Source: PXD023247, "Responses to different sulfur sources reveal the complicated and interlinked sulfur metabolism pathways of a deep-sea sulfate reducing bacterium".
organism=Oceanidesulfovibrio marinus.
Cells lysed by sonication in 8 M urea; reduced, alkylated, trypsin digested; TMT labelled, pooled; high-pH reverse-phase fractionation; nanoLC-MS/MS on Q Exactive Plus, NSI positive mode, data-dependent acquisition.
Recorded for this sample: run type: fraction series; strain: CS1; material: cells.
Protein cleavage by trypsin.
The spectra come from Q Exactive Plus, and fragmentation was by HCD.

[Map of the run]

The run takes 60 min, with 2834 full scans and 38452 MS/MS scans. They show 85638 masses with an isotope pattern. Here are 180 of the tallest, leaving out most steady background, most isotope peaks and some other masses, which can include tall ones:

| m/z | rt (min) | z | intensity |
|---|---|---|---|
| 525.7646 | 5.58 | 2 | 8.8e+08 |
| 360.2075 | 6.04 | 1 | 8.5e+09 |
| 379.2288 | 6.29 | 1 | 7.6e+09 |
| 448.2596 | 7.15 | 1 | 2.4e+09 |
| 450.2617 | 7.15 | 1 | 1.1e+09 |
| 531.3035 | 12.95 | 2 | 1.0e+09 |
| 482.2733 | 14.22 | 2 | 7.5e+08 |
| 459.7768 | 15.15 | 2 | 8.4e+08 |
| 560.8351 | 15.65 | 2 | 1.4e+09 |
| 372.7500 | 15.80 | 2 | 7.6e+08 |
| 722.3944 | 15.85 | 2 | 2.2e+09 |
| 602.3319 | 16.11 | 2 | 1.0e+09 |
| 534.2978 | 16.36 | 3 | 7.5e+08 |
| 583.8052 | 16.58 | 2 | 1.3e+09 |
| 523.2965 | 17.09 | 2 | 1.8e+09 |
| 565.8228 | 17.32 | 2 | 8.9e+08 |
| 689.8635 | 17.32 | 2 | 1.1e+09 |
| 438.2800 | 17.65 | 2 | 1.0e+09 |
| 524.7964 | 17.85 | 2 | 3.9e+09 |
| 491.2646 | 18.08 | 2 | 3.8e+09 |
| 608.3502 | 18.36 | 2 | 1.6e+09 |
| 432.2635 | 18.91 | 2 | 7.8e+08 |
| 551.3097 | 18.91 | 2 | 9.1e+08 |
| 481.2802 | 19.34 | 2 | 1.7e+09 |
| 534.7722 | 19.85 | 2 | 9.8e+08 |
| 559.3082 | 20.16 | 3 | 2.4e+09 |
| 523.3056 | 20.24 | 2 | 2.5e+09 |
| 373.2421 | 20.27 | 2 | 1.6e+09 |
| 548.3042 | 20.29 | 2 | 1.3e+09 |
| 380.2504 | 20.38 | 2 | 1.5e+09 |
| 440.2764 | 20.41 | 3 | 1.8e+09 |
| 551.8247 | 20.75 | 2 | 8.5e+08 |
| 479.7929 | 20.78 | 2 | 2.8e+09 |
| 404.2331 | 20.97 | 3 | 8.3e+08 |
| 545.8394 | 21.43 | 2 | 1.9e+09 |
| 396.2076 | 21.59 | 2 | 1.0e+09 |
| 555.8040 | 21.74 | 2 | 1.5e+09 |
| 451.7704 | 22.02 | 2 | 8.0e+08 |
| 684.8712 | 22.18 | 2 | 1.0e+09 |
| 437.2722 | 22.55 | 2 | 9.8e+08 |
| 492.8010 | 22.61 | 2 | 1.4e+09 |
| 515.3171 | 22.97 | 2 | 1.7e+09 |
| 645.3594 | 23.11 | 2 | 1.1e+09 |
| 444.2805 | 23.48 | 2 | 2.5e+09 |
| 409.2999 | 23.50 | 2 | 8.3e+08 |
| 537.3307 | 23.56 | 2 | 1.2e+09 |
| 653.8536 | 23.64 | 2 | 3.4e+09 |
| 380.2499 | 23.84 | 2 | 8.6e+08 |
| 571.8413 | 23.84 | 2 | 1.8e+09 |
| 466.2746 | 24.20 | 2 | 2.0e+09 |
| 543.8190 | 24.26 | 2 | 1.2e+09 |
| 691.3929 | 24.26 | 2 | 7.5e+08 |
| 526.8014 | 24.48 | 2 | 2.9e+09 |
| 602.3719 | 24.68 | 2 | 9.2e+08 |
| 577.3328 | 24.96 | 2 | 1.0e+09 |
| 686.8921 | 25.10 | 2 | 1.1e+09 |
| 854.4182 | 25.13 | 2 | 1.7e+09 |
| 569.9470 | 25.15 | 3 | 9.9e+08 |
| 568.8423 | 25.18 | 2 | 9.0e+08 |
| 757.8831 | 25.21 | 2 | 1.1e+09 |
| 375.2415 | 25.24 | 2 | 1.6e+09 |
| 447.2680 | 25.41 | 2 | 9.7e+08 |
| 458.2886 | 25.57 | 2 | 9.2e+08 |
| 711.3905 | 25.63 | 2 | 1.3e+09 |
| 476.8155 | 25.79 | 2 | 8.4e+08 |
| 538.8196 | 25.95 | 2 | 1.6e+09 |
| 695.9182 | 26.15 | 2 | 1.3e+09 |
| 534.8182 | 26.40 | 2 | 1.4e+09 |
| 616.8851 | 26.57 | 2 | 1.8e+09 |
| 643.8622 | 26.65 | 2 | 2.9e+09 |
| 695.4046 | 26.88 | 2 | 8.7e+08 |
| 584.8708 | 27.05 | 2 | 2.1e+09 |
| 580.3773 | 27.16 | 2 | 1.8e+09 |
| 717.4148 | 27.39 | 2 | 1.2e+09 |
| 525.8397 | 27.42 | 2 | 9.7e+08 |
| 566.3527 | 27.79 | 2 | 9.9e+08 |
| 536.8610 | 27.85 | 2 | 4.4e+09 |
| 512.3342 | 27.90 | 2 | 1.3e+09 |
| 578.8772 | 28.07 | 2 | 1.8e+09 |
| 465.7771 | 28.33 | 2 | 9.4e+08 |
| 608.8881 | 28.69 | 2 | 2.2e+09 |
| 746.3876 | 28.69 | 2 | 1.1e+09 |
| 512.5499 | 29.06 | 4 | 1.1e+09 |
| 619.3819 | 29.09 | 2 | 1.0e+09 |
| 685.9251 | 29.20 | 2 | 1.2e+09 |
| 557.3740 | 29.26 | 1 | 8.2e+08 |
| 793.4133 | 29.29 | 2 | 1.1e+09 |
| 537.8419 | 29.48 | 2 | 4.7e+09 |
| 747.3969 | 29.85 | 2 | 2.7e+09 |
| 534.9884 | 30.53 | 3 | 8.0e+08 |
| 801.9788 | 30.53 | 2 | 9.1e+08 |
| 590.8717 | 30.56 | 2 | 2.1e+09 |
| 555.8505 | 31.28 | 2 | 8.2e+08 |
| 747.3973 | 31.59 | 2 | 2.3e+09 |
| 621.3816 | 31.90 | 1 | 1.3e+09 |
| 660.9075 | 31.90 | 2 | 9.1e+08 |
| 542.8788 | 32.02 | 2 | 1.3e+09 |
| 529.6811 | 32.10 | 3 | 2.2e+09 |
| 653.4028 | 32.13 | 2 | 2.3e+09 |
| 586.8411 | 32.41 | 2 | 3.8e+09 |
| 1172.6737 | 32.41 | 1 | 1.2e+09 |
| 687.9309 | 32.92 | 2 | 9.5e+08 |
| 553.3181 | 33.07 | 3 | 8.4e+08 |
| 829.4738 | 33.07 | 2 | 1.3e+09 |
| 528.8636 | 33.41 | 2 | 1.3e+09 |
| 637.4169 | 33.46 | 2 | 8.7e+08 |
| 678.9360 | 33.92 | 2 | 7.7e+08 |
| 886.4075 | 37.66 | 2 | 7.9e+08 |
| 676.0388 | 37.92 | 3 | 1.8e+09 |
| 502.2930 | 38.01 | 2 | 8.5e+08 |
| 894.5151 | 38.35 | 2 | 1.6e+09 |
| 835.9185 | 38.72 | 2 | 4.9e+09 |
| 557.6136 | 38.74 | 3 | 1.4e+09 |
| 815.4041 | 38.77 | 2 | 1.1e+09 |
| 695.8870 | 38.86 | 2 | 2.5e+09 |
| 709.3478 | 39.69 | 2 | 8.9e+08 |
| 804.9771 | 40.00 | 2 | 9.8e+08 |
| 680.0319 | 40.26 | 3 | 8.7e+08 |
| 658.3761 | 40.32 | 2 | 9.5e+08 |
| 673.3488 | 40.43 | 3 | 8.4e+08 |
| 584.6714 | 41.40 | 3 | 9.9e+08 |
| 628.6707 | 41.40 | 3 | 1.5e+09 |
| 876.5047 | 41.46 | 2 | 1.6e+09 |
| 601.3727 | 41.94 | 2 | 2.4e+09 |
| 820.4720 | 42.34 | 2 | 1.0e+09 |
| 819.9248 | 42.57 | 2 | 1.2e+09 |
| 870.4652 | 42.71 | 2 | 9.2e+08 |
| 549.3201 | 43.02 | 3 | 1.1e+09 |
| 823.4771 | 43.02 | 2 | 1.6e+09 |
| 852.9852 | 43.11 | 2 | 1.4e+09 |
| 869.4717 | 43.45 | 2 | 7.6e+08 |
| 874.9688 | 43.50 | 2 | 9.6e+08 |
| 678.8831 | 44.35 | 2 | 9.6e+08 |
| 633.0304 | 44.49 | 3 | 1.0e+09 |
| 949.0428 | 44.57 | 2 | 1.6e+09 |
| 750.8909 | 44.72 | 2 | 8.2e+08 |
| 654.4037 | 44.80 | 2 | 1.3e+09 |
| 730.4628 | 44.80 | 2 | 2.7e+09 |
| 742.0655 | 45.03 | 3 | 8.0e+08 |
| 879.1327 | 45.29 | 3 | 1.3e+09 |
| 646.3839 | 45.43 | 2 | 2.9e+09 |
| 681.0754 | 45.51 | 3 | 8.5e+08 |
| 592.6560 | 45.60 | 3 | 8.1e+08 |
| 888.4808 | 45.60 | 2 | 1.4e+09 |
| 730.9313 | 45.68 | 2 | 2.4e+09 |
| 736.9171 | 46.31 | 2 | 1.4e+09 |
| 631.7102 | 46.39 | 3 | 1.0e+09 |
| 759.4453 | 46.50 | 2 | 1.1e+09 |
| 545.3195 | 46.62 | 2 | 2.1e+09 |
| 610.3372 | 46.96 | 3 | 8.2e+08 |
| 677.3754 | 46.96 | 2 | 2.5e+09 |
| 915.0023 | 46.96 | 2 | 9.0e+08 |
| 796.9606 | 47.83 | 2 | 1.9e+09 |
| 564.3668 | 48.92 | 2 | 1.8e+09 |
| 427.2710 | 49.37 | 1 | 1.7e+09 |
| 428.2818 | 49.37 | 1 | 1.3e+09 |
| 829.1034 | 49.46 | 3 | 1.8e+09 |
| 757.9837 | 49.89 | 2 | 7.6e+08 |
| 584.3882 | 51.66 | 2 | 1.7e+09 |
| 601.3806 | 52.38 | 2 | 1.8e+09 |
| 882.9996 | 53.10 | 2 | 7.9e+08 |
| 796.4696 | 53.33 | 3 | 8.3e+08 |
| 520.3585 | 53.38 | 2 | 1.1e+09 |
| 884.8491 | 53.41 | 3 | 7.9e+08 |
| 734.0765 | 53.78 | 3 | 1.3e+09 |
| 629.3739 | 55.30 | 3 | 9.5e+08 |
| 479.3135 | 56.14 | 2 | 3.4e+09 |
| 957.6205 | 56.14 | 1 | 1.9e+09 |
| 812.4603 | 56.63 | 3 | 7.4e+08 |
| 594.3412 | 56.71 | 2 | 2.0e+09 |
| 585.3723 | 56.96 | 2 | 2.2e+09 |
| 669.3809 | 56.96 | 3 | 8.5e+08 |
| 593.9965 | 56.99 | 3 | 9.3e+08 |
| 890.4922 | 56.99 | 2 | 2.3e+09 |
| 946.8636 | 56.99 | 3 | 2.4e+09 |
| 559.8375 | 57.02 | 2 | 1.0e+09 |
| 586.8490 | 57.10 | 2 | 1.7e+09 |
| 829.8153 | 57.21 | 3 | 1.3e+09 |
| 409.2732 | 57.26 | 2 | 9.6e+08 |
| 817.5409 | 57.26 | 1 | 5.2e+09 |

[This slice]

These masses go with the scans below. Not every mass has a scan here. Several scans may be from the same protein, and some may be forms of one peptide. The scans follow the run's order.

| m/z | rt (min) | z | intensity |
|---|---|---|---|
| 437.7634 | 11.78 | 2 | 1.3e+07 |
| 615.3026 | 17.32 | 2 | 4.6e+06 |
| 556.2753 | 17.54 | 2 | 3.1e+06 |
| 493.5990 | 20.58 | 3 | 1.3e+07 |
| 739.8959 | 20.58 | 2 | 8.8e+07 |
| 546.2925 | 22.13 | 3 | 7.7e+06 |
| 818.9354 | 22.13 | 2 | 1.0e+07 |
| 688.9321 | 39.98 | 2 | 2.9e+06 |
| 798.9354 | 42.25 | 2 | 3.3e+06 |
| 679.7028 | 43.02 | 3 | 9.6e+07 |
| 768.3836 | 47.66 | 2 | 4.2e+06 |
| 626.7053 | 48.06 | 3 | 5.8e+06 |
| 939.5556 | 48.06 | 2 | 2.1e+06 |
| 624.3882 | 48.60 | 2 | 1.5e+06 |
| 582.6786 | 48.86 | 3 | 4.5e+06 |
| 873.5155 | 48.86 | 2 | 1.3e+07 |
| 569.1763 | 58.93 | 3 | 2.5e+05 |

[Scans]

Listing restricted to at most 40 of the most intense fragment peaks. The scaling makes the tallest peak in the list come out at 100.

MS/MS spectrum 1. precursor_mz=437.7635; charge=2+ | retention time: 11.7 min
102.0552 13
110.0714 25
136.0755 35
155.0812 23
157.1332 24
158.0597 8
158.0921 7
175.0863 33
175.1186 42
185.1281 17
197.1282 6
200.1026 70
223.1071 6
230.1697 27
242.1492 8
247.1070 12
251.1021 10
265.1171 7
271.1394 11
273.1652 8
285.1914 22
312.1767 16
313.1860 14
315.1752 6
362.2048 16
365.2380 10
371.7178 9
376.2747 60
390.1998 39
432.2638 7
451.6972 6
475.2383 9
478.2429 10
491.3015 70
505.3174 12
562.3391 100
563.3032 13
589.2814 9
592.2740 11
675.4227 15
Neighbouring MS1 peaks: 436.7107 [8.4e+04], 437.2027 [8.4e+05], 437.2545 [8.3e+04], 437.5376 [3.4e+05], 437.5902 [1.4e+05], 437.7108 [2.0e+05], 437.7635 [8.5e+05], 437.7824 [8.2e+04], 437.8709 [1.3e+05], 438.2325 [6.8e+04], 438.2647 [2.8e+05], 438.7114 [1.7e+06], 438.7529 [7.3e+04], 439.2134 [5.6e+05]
Explained peaks:
mz,ion
200.1026,b(3)
230.1697,tag ion
242.1492,int GAL
285.1914,a(4)
313.1860,b(4)
376.2747,y(1)
491.3015,y(2)
562.3391,y(3)
675.4227,y(4)
Potential peptides:
#1 AGALADK(+229.16) - fairly high
Protein: Uncharacterized protein (DQK91_13255, A0A6P1ZG23)

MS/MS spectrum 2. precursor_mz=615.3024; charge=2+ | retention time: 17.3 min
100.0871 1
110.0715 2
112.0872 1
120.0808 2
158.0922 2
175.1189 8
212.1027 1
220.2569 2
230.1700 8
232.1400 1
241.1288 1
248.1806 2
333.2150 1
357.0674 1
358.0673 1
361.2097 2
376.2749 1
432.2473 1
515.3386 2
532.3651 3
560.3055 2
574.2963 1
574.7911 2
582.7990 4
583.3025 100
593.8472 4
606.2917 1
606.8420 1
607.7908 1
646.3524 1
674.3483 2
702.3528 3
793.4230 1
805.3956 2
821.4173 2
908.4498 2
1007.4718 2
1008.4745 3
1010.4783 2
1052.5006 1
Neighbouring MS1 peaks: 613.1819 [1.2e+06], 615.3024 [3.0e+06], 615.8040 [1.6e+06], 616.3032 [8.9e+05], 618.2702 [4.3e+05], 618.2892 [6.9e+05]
Explained peaks:
mz,ion
112.0872,Imm-R-NH3
120.0808,Imm-F
158.0922,y(1)-NH3
175.1189,y(1)
230.1700,tag ion
333.2150,a(1)
361.2097,b(1)
432.2473,b(2)
560.3055,b(3)
583.3025,prec-CH4SO++
606.2917,prec-H2O++
646.3524,a(4)
674.3483,b(4)
793.4230,a(5)
805.3956,y(7)-CH4SO
821.4173,b(5)
908.4498,b(6)
Potential peptides:
#1 (+229.16)-MAQNFSM(+15.99)R - fairly high
Protein: DNA gyrase subunit A (gyrA, A0A6P1ZJT4)

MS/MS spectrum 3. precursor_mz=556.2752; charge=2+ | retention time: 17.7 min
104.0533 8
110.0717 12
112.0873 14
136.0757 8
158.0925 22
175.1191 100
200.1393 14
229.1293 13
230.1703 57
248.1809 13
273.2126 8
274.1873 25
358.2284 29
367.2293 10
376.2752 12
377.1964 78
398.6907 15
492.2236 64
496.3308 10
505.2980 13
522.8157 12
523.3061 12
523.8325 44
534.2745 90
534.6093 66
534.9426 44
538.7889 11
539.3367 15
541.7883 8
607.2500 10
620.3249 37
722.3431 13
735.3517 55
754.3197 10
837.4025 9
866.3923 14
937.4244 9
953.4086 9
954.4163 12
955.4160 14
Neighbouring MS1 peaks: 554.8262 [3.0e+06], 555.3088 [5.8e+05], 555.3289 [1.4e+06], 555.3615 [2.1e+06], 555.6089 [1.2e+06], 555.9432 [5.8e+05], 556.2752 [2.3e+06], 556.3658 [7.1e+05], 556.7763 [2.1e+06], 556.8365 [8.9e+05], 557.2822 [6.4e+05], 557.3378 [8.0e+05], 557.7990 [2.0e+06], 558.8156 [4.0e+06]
Explained peaks:
mz,ion
104.0533,Imm-M
112.0873,Imm-R-NH3
158.0925,y(1)-NH3
175.1191,y(1)
229.1293,y(2)-NH3
230.1703,tag ion
358.2284,b(1)
377.1964,y(3)
492.2236,y(4)
505.2980,b(2)
607.2500,y(5)
620.3249,b(3)
735.3517,b(4)
754.3197,y(6)
866.3923,b(5)
937.4244,b(6)
Potential peptides:
#1 (+229.16)-QFN(+0.98)DMAR - high
Protein: Glucosylglycerol-phosphate synthase (DQK91_06825, A0A6P1ZLR7)

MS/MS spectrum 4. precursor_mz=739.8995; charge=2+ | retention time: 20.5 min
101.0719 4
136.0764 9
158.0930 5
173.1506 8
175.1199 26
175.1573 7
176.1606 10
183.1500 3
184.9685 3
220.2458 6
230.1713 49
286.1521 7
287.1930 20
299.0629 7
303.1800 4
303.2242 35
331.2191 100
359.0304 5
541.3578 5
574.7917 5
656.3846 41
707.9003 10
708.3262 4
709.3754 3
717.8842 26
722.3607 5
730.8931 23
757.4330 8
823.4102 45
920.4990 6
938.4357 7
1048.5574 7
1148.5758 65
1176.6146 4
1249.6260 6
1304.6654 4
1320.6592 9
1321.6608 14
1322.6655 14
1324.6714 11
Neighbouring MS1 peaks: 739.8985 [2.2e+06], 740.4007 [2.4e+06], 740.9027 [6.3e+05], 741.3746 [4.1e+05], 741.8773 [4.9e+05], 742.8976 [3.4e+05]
Explained peaks:
mz,ion
101.0719,Imm-Q
136.0764,Imm-Y
158.0930,y(1)-NH3
175.1199,y(1)
230.1713,tag ion
286.1521,y(2)-NH3
303.1800,y(2)
303.2242,a(1)
331.2191,b(1)
541.3578,b(3)
574.7917,y(9)++
656.3846,b(4)
722.3607,y(5)
730.8931,prec-H2O++
757.4330,b(5)
823.4102,y(6)
920.4990,b(6)
938.4357,y(7)
1048.5574,b(7)
1148.5758,y(9)
1176.6146,b(8)
1304.6654,b(9)
Potential peptides:
#1 (+229.16)-TPLDTYQQQR - fairly high
Protein: DNA gyrase subunit A (gyrA, A0A6P1ZJT4)

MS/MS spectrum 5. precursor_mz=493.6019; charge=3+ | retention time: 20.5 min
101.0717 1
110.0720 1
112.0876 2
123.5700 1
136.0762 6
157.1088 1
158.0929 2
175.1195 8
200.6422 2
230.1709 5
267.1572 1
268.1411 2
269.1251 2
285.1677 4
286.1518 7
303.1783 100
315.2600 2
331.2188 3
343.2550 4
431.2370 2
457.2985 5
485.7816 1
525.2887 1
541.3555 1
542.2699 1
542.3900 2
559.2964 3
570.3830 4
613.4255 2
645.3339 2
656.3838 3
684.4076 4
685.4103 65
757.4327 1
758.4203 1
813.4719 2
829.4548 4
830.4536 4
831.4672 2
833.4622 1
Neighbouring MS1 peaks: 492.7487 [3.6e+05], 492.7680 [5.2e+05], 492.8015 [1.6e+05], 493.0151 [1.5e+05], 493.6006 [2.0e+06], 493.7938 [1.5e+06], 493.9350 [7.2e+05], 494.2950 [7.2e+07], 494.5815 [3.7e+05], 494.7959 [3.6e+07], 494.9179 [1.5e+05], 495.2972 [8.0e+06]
The same neutral mass as scan 4, at another charge and at about the same time. Shared peaks include that scan's b(1), b(3), b(4), b(5), y(1) and y(2).
Explained peaks:
mz,ion
101.0717,Imm-Q
112.0876,Imm-R-NH3
136.0762,Imm-Y
157.1088,y(1)-H2O
158.0929,y(1)-NH3
175.1195,y(1)
230.1709,tag ion
285.1677,y(2)-H2O
286.1518,y(2)-NH3
303.1783,y(2)
331.2188,b(1)
431.2370,y(3)
541.3555,b(3)
542.2699,y(4)-NH3
559.2964,y(4)
656.3838,b(4)
757.4327,b(5)
Potential peptides:
#1 (+229.16)-TPLDTYQQQR - fairly high
Protein: DNA gyrase subunit A (gyrA, A0A6P1ZJT4)

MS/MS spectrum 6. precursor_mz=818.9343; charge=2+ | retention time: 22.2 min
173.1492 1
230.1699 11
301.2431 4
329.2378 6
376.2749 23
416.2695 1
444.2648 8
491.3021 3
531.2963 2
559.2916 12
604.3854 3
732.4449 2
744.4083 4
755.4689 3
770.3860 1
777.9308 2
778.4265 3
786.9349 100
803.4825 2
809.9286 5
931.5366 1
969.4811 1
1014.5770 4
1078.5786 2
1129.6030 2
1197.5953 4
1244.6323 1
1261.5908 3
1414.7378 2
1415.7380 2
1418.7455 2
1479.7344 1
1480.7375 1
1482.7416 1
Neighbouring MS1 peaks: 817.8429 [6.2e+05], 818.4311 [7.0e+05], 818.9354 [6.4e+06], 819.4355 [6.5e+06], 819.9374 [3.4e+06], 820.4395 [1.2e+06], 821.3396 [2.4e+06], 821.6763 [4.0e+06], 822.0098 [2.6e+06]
Explained peaks:
mz,ion
230.1699,tag ion
301.2431,a(1)
329.2378,b(1)
376.2749,y(1)
416.2695,a(2)
444.2648,b(2)
491.3021,y(2)
531.2963,a(3)
559.2916,b(3)
604.3854,y(3)
732.4449,y(4)
770.3860,b(5)-CH4SO
786.9349,prec-CH4SO++
803.4825,y(5)
809.9286,prec-H2O++
931.5366,y(6)
969.4811,b(7)-CH4SO
1014.5770,y(7)-CH4SO
1078.5786,y(7)
1129.6030,y(8)-CH4SO
1197.5953,b(9)-CH4SO
1244.6323,y(9)-CH4SO
1261.5908,b(9)
Potential peptides:
#1 (+229.16)-VDDM(+15.99)QAQLDK(+229.16) - high
Protein: Uncharacterized protein (DQK91_13255, A0A6P1ZG23)

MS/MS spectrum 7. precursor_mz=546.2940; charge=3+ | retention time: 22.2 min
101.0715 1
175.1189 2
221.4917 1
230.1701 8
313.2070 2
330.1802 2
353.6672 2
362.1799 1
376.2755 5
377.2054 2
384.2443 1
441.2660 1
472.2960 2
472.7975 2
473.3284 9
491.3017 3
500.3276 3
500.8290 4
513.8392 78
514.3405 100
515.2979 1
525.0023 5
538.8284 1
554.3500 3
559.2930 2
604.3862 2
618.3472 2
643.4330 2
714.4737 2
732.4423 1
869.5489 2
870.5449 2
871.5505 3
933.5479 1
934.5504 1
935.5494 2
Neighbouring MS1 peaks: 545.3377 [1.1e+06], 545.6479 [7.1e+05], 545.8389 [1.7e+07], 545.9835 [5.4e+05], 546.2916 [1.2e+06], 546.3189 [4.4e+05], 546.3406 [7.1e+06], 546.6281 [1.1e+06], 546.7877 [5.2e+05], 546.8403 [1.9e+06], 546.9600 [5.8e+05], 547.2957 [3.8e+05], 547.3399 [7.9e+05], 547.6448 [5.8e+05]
The same neutral mass as scan 6, at another charge and at about the same time. Recurring here: scan 6's b(3), y(1), y(2), y(3) and y(4).
Explained peaks:
mz,ion
101.0715,Imm-Q
230.1701,tag ion
376.2755,y(1)
491.3017,y(2)
559.2930,b(3)
604.3862,y(3)
732.4423,y(4)
Potential peptides:
#1 (+229.16)-VDDM(+15.99)QAQLDK(+229.16) - fairly high
Protein: Uncharacterized protein (DQK91_13255, A0A6P1ZG23)

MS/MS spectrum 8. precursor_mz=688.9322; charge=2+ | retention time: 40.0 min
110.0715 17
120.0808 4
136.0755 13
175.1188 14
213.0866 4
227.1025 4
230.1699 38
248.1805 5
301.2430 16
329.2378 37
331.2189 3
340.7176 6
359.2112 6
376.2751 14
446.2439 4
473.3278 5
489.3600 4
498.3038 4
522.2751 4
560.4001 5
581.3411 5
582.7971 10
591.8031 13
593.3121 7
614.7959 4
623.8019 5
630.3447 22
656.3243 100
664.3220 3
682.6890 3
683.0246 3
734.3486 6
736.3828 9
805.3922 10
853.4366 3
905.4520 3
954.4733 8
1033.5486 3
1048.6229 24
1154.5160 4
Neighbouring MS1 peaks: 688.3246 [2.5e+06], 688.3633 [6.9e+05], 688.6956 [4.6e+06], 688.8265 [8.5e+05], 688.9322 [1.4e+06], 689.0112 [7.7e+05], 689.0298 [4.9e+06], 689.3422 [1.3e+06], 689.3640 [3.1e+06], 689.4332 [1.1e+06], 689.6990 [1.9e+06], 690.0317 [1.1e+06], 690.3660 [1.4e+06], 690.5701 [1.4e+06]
Explained peaks:
mz,ion
136.0755,Imm-Y
230.1699,tag ion
301.2430,a(1)
329.2378,b(1)
376.2751,y(1)
489.3600,y(2)
560.4001,y(3)
1048.6229,y(7)
Potential peptides:
#1 (+229.16)-VPEYVALK(+229.16) - high
Protein: Glucosylglycerol-phosphate synthase (DQK91_06825, A0A6P1ZLR7)

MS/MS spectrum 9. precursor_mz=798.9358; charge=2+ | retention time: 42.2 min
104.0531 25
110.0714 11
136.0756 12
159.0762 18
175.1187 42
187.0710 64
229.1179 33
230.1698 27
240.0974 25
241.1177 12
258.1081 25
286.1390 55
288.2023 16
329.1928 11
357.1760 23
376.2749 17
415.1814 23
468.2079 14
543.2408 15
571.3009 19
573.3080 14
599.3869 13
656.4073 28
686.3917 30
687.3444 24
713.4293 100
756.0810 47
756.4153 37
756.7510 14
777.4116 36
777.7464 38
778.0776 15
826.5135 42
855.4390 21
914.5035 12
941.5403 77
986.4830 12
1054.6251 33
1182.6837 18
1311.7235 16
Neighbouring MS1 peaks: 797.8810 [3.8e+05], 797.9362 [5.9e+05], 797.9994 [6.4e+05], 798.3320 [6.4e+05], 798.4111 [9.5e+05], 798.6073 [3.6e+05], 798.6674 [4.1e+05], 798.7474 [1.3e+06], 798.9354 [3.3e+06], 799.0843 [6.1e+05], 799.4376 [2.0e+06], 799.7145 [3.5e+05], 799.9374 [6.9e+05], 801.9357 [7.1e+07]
Explained peaks:
mz,ion
159.0762,a(2)
175.1187,y(1)
187.0710,b(2)
229.1179,int VE
240.0974,int EQ-H2O
258.1081,int EQ
286.1390,b(3)
288.2023,y(2)
357.1760,int VEQ
415.1814,b(4)
543.2408,b(5)
599.3869,y(5)
656.4073,y(6)
713.4293,y(7)
826.5135,y(8)
941.5403,y(9)
1054.6251,y(10)
1182.6837,y(11)
1311.7235,y(12)
Potential peptides:
#1 DAVEQIDIGGPTLLR - high
Protein: IMP cyclohydrolase (DQK91_21575, A0A6P1Z9S0)

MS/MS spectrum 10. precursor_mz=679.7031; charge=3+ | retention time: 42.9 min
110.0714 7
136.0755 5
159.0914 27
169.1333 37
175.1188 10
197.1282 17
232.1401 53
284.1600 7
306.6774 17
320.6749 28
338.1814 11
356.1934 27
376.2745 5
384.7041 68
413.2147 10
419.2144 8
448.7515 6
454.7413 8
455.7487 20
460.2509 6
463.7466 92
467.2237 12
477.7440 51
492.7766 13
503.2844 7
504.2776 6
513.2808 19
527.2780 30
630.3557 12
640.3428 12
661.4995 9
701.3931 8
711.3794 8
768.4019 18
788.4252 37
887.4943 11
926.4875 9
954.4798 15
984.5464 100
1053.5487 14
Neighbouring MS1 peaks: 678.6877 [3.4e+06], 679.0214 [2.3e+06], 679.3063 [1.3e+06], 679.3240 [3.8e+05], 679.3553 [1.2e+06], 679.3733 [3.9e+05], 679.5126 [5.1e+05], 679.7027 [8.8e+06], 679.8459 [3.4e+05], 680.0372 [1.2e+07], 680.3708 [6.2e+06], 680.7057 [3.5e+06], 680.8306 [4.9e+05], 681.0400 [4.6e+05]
Explained peaks: none
Potential peptides: none found

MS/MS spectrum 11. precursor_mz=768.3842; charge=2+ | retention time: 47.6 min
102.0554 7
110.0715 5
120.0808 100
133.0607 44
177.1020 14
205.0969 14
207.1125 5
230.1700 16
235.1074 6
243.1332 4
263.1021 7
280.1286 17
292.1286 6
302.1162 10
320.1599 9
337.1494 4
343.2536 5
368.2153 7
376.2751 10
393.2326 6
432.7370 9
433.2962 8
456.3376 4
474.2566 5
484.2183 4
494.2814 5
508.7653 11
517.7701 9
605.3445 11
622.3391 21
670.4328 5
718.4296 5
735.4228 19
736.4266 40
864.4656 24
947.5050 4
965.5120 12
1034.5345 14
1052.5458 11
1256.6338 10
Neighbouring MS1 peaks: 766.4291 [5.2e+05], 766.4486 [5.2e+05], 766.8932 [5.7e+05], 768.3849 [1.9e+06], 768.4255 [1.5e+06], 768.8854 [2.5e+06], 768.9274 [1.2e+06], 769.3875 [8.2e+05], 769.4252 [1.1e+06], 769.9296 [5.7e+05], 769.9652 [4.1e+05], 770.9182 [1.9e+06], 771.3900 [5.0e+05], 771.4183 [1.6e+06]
Explained peaks:
mz,ion
102.0554,Imm-E
120.0808,Imm-F
133.0607,y(1)
177.1020,int FG-CO
205.0969,int FG
207.1125,int SF-CO
230.1700,tag ion
235.1074,int SF
243.1332,int LE
263.1021,y(2)-NH3
280.1286,y(2)
292.1286,int SFG
337.1494,y(3)
393.2326,b(1)
484.2183,y(4)
494.2814,b(2)
622.3391,b(3)
735.4228,b(4)
864.4656,b(5)
947.5050,b(6)-H2O
965.5120,b(6)
1034.5345,b(7)-H2O
1052.5458,b(7)
1256.6338,b(9)
Potential peptides:
#1 (+229.16)-YTQLETSFGFN - high
Protein: DNA gyrase subunit A (gyrA, A0A6P1ZJT4)

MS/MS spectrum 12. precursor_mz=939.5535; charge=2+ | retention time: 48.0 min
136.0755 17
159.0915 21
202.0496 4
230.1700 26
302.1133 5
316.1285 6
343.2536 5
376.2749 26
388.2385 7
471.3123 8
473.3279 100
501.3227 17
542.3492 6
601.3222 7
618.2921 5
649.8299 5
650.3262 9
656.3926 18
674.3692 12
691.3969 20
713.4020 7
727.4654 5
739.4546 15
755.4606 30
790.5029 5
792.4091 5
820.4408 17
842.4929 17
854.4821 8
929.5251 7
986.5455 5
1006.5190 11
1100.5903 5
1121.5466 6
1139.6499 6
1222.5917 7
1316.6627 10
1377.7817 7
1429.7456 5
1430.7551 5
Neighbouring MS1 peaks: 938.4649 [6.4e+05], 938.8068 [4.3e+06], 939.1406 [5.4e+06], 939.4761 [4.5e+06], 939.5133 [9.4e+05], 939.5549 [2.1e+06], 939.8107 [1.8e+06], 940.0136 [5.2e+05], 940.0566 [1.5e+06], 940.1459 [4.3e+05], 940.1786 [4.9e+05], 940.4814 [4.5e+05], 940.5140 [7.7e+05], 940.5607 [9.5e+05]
Explained peaks:
mz,ion
136.0755,Imm-Y
230.1700,tag ion
376.2749,y(1)
388.2385,b(2)
473.3279,a(3)
501.3227,b(3)
713.4020,b(5)
739.4546,y(4)
854.4821,y(5)
1139.6499,b(9)
1377.7817,y(10)
Potential peptides:
#1 (+229.16)-GTIPDIVVN(+0.98)SLYK(+229.16) - high
Protein: DNA gyrase subunit A (gyrA, A0A6P1ZJT4)

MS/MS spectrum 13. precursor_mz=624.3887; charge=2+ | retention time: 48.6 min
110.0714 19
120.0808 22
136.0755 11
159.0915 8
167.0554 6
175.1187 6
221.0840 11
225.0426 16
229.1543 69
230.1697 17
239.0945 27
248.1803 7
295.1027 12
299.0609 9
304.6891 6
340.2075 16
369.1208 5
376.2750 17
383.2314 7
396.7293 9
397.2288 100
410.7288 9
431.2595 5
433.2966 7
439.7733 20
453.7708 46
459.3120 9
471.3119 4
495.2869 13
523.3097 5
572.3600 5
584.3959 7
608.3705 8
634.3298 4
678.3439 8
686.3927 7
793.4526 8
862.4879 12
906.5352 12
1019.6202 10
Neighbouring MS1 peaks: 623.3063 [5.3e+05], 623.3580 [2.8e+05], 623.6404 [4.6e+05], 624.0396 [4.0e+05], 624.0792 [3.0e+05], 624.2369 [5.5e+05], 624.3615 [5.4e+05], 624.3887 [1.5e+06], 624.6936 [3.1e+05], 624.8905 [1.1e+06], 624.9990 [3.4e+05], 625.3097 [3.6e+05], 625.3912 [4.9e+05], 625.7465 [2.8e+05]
Explained peaks:
mz,ion
110.0714,Imm-H
229.1543,y(2)
230.1697,tag ion
340.2075,b(5)++
397.2288,b(6)++
453.7708,b(7)++
495.2869,b(3)
608.3705,b(4)
793.4526,b(6)
906.5352,b(7)
1019.6202,b(8)
Potential peptides:
#1 (+229.16)-GAHIANLLPL - high
Protein: DNA gyrase subunit A (gyrA, A0A6P1ZJT4)

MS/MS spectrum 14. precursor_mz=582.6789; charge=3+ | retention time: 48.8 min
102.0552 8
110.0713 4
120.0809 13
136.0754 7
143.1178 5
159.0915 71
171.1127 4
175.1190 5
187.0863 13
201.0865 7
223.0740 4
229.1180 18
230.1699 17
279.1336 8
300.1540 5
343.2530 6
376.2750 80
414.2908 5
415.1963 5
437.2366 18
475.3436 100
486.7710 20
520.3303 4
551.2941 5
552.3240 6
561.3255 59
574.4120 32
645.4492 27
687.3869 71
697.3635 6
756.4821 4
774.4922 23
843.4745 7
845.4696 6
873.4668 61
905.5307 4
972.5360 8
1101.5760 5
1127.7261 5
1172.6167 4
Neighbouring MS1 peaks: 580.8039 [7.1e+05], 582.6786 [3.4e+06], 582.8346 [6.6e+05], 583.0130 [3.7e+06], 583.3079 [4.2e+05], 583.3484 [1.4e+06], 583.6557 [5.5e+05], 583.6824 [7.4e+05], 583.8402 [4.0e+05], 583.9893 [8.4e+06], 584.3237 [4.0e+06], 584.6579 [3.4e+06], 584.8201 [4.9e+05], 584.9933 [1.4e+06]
Explained peaks:
mz,ion
102.0552,Imm-E
143.1178,int AV-CO
159.0915,Imm-W
171.1127,int AV
201.0865,int EA
229.1180,int VE
230.1699,tag ion
300.1540,int VEA
343.2530,b(1)
376.2750,y(1)
414.2908,b(2)
415.1963,int EWV
475.3436,y(2)
574.4120,y(3)
645.4492,y(4)
687.3869,b(5)
756.4821,y(5)-H2O
774.4922,y(5)
845.4696,a(6)
873.4668,b(6)
972.5360,b(7)
1101.5760,b(8)
1172.6167,b(9)
Potential peptides:
#1 (+229.16)-LASGEWVEAVVK(+229.16) - high
Protein: Penicillin-binding protein 1A (DQK91_19885, A0A6P1ZC20)

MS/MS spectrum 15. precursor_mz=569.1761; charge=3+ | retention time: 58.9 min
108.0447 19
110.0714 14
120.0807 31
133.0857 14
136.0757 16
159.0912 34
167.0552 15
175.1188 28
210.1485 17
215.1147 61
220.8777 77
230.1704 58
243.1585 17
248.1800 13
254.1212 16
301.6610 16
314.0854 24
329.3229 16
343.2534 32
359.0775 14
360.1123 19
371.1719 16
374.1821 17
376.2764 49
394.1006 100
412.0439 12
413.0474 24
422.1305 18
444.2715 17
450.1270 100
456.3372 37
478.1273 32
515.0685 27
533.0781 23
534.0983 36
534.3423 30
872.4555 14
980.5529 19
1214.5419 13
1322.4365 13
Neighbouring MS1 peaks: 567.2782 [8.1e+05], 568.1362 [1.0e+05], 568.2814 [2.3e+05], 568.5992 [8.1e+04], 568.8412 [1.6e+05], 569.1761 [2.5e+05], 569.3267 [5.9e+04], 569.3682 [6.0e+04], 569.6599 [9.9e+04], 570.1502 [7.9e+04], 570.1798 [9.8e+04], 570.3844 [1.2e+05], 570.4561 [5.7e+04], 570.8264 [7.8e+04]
Explained peaks: none
Potential peptides: unknown

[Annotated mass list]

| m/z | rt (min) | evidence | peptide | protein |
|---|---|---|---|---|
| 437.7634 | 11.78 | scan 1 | AGALADK(+229.16) | Uncharacterized protein (A0A6P1ZG23) |
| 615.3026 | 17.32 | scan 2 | (+229.16)-MAQNFSM(+15.99)R | gyrA |
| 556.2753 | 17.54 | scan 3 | (+229.16)-QFN(+0.98)DMAR | Glucosylglycerol-phosphate synthase (A0A6P1ZLR7) |
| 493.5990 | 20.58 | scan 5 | (+229.16)-TPLDTYQQQR | gyrA |
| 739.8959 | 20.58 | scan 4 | (+229.16)-TPLDTYQQQR | gyrA |
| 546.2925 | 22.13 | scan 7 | (+229.16)-VDDM(+15.99)QAQLDK(+229.16) | Uncharacterized protein (A0A6P1ZG23) |
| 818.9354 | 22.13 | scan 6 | (+229.16)-VDDM(+15.99)QAQLDK(+229.16) | Uncharacterized protein (A0A6P1ZG23) |
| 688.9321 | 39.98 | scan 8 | (+229.16)-VPEYVALK(+229.16) | Glucosylglycerol-phosphate synthase (A0A6P1ZLR7) |
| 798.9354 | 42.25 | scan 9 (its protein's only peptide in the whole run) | DAVEQIDIGGPTLLR | IMP cyclohydrolase (A0A6P1Z9S0) (rests on one peptide) |
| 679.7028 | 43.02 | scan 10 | unknown | - |
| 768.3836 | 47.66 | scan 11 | (+229.16)-YTQLETSFGFN | gyrA |
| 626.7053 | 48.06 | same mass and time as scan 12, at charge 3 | (+229.16)-GTIPDIVVN(+0.98)SLYK(+229.16) | gyrA |
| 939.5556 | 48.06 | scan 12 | (+229.16)-GTIPDIVVN(+0.98)SLYK(+229.16) | gyrA |
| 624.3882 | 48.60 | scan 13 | (+229.16)-GAHIANLLPL | gyrA |
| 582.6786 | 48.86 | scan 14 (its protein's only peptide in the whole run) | (+229.16)-LASGEWVEAVVK(+229.16) | Penicillin-binding protein 1A (A0A6P1ZC20) (rests on one peptide) |
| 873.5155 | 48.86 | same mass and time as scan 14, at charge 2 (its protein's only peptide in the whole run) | (+229.16)-LASGEWVEAVVK(+229.16) | Penicillin-binding protein 1A (A0A6P1ZC20) (rests on one peptide) |
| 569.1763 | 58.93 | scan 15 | unknown | - |

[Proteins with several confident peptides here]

- Scans 1, 6 and 7: 2 peptides of Uncharacterized protein (DQK91_13255, A0A6P1ZG23). These scans cover residues 88-97 and 121-127 of its 153 residues.
- Scans 2, 4, 5, 11, 12 and 13: 5 peptides of DNA gyrase subunit A (gyrA, A0A6P1ZJT4). These scans cover residues 106-113, 323-346, 532-541 and 596-605 of its 826 residues.
- Scans 3 and 8: 2 peptides of Glucosylglycerol-phosphate synthase (DQK91_06825, A0A6P1ZLR7). These scans cover residues 249-255 and 322-329 of its 504 residues.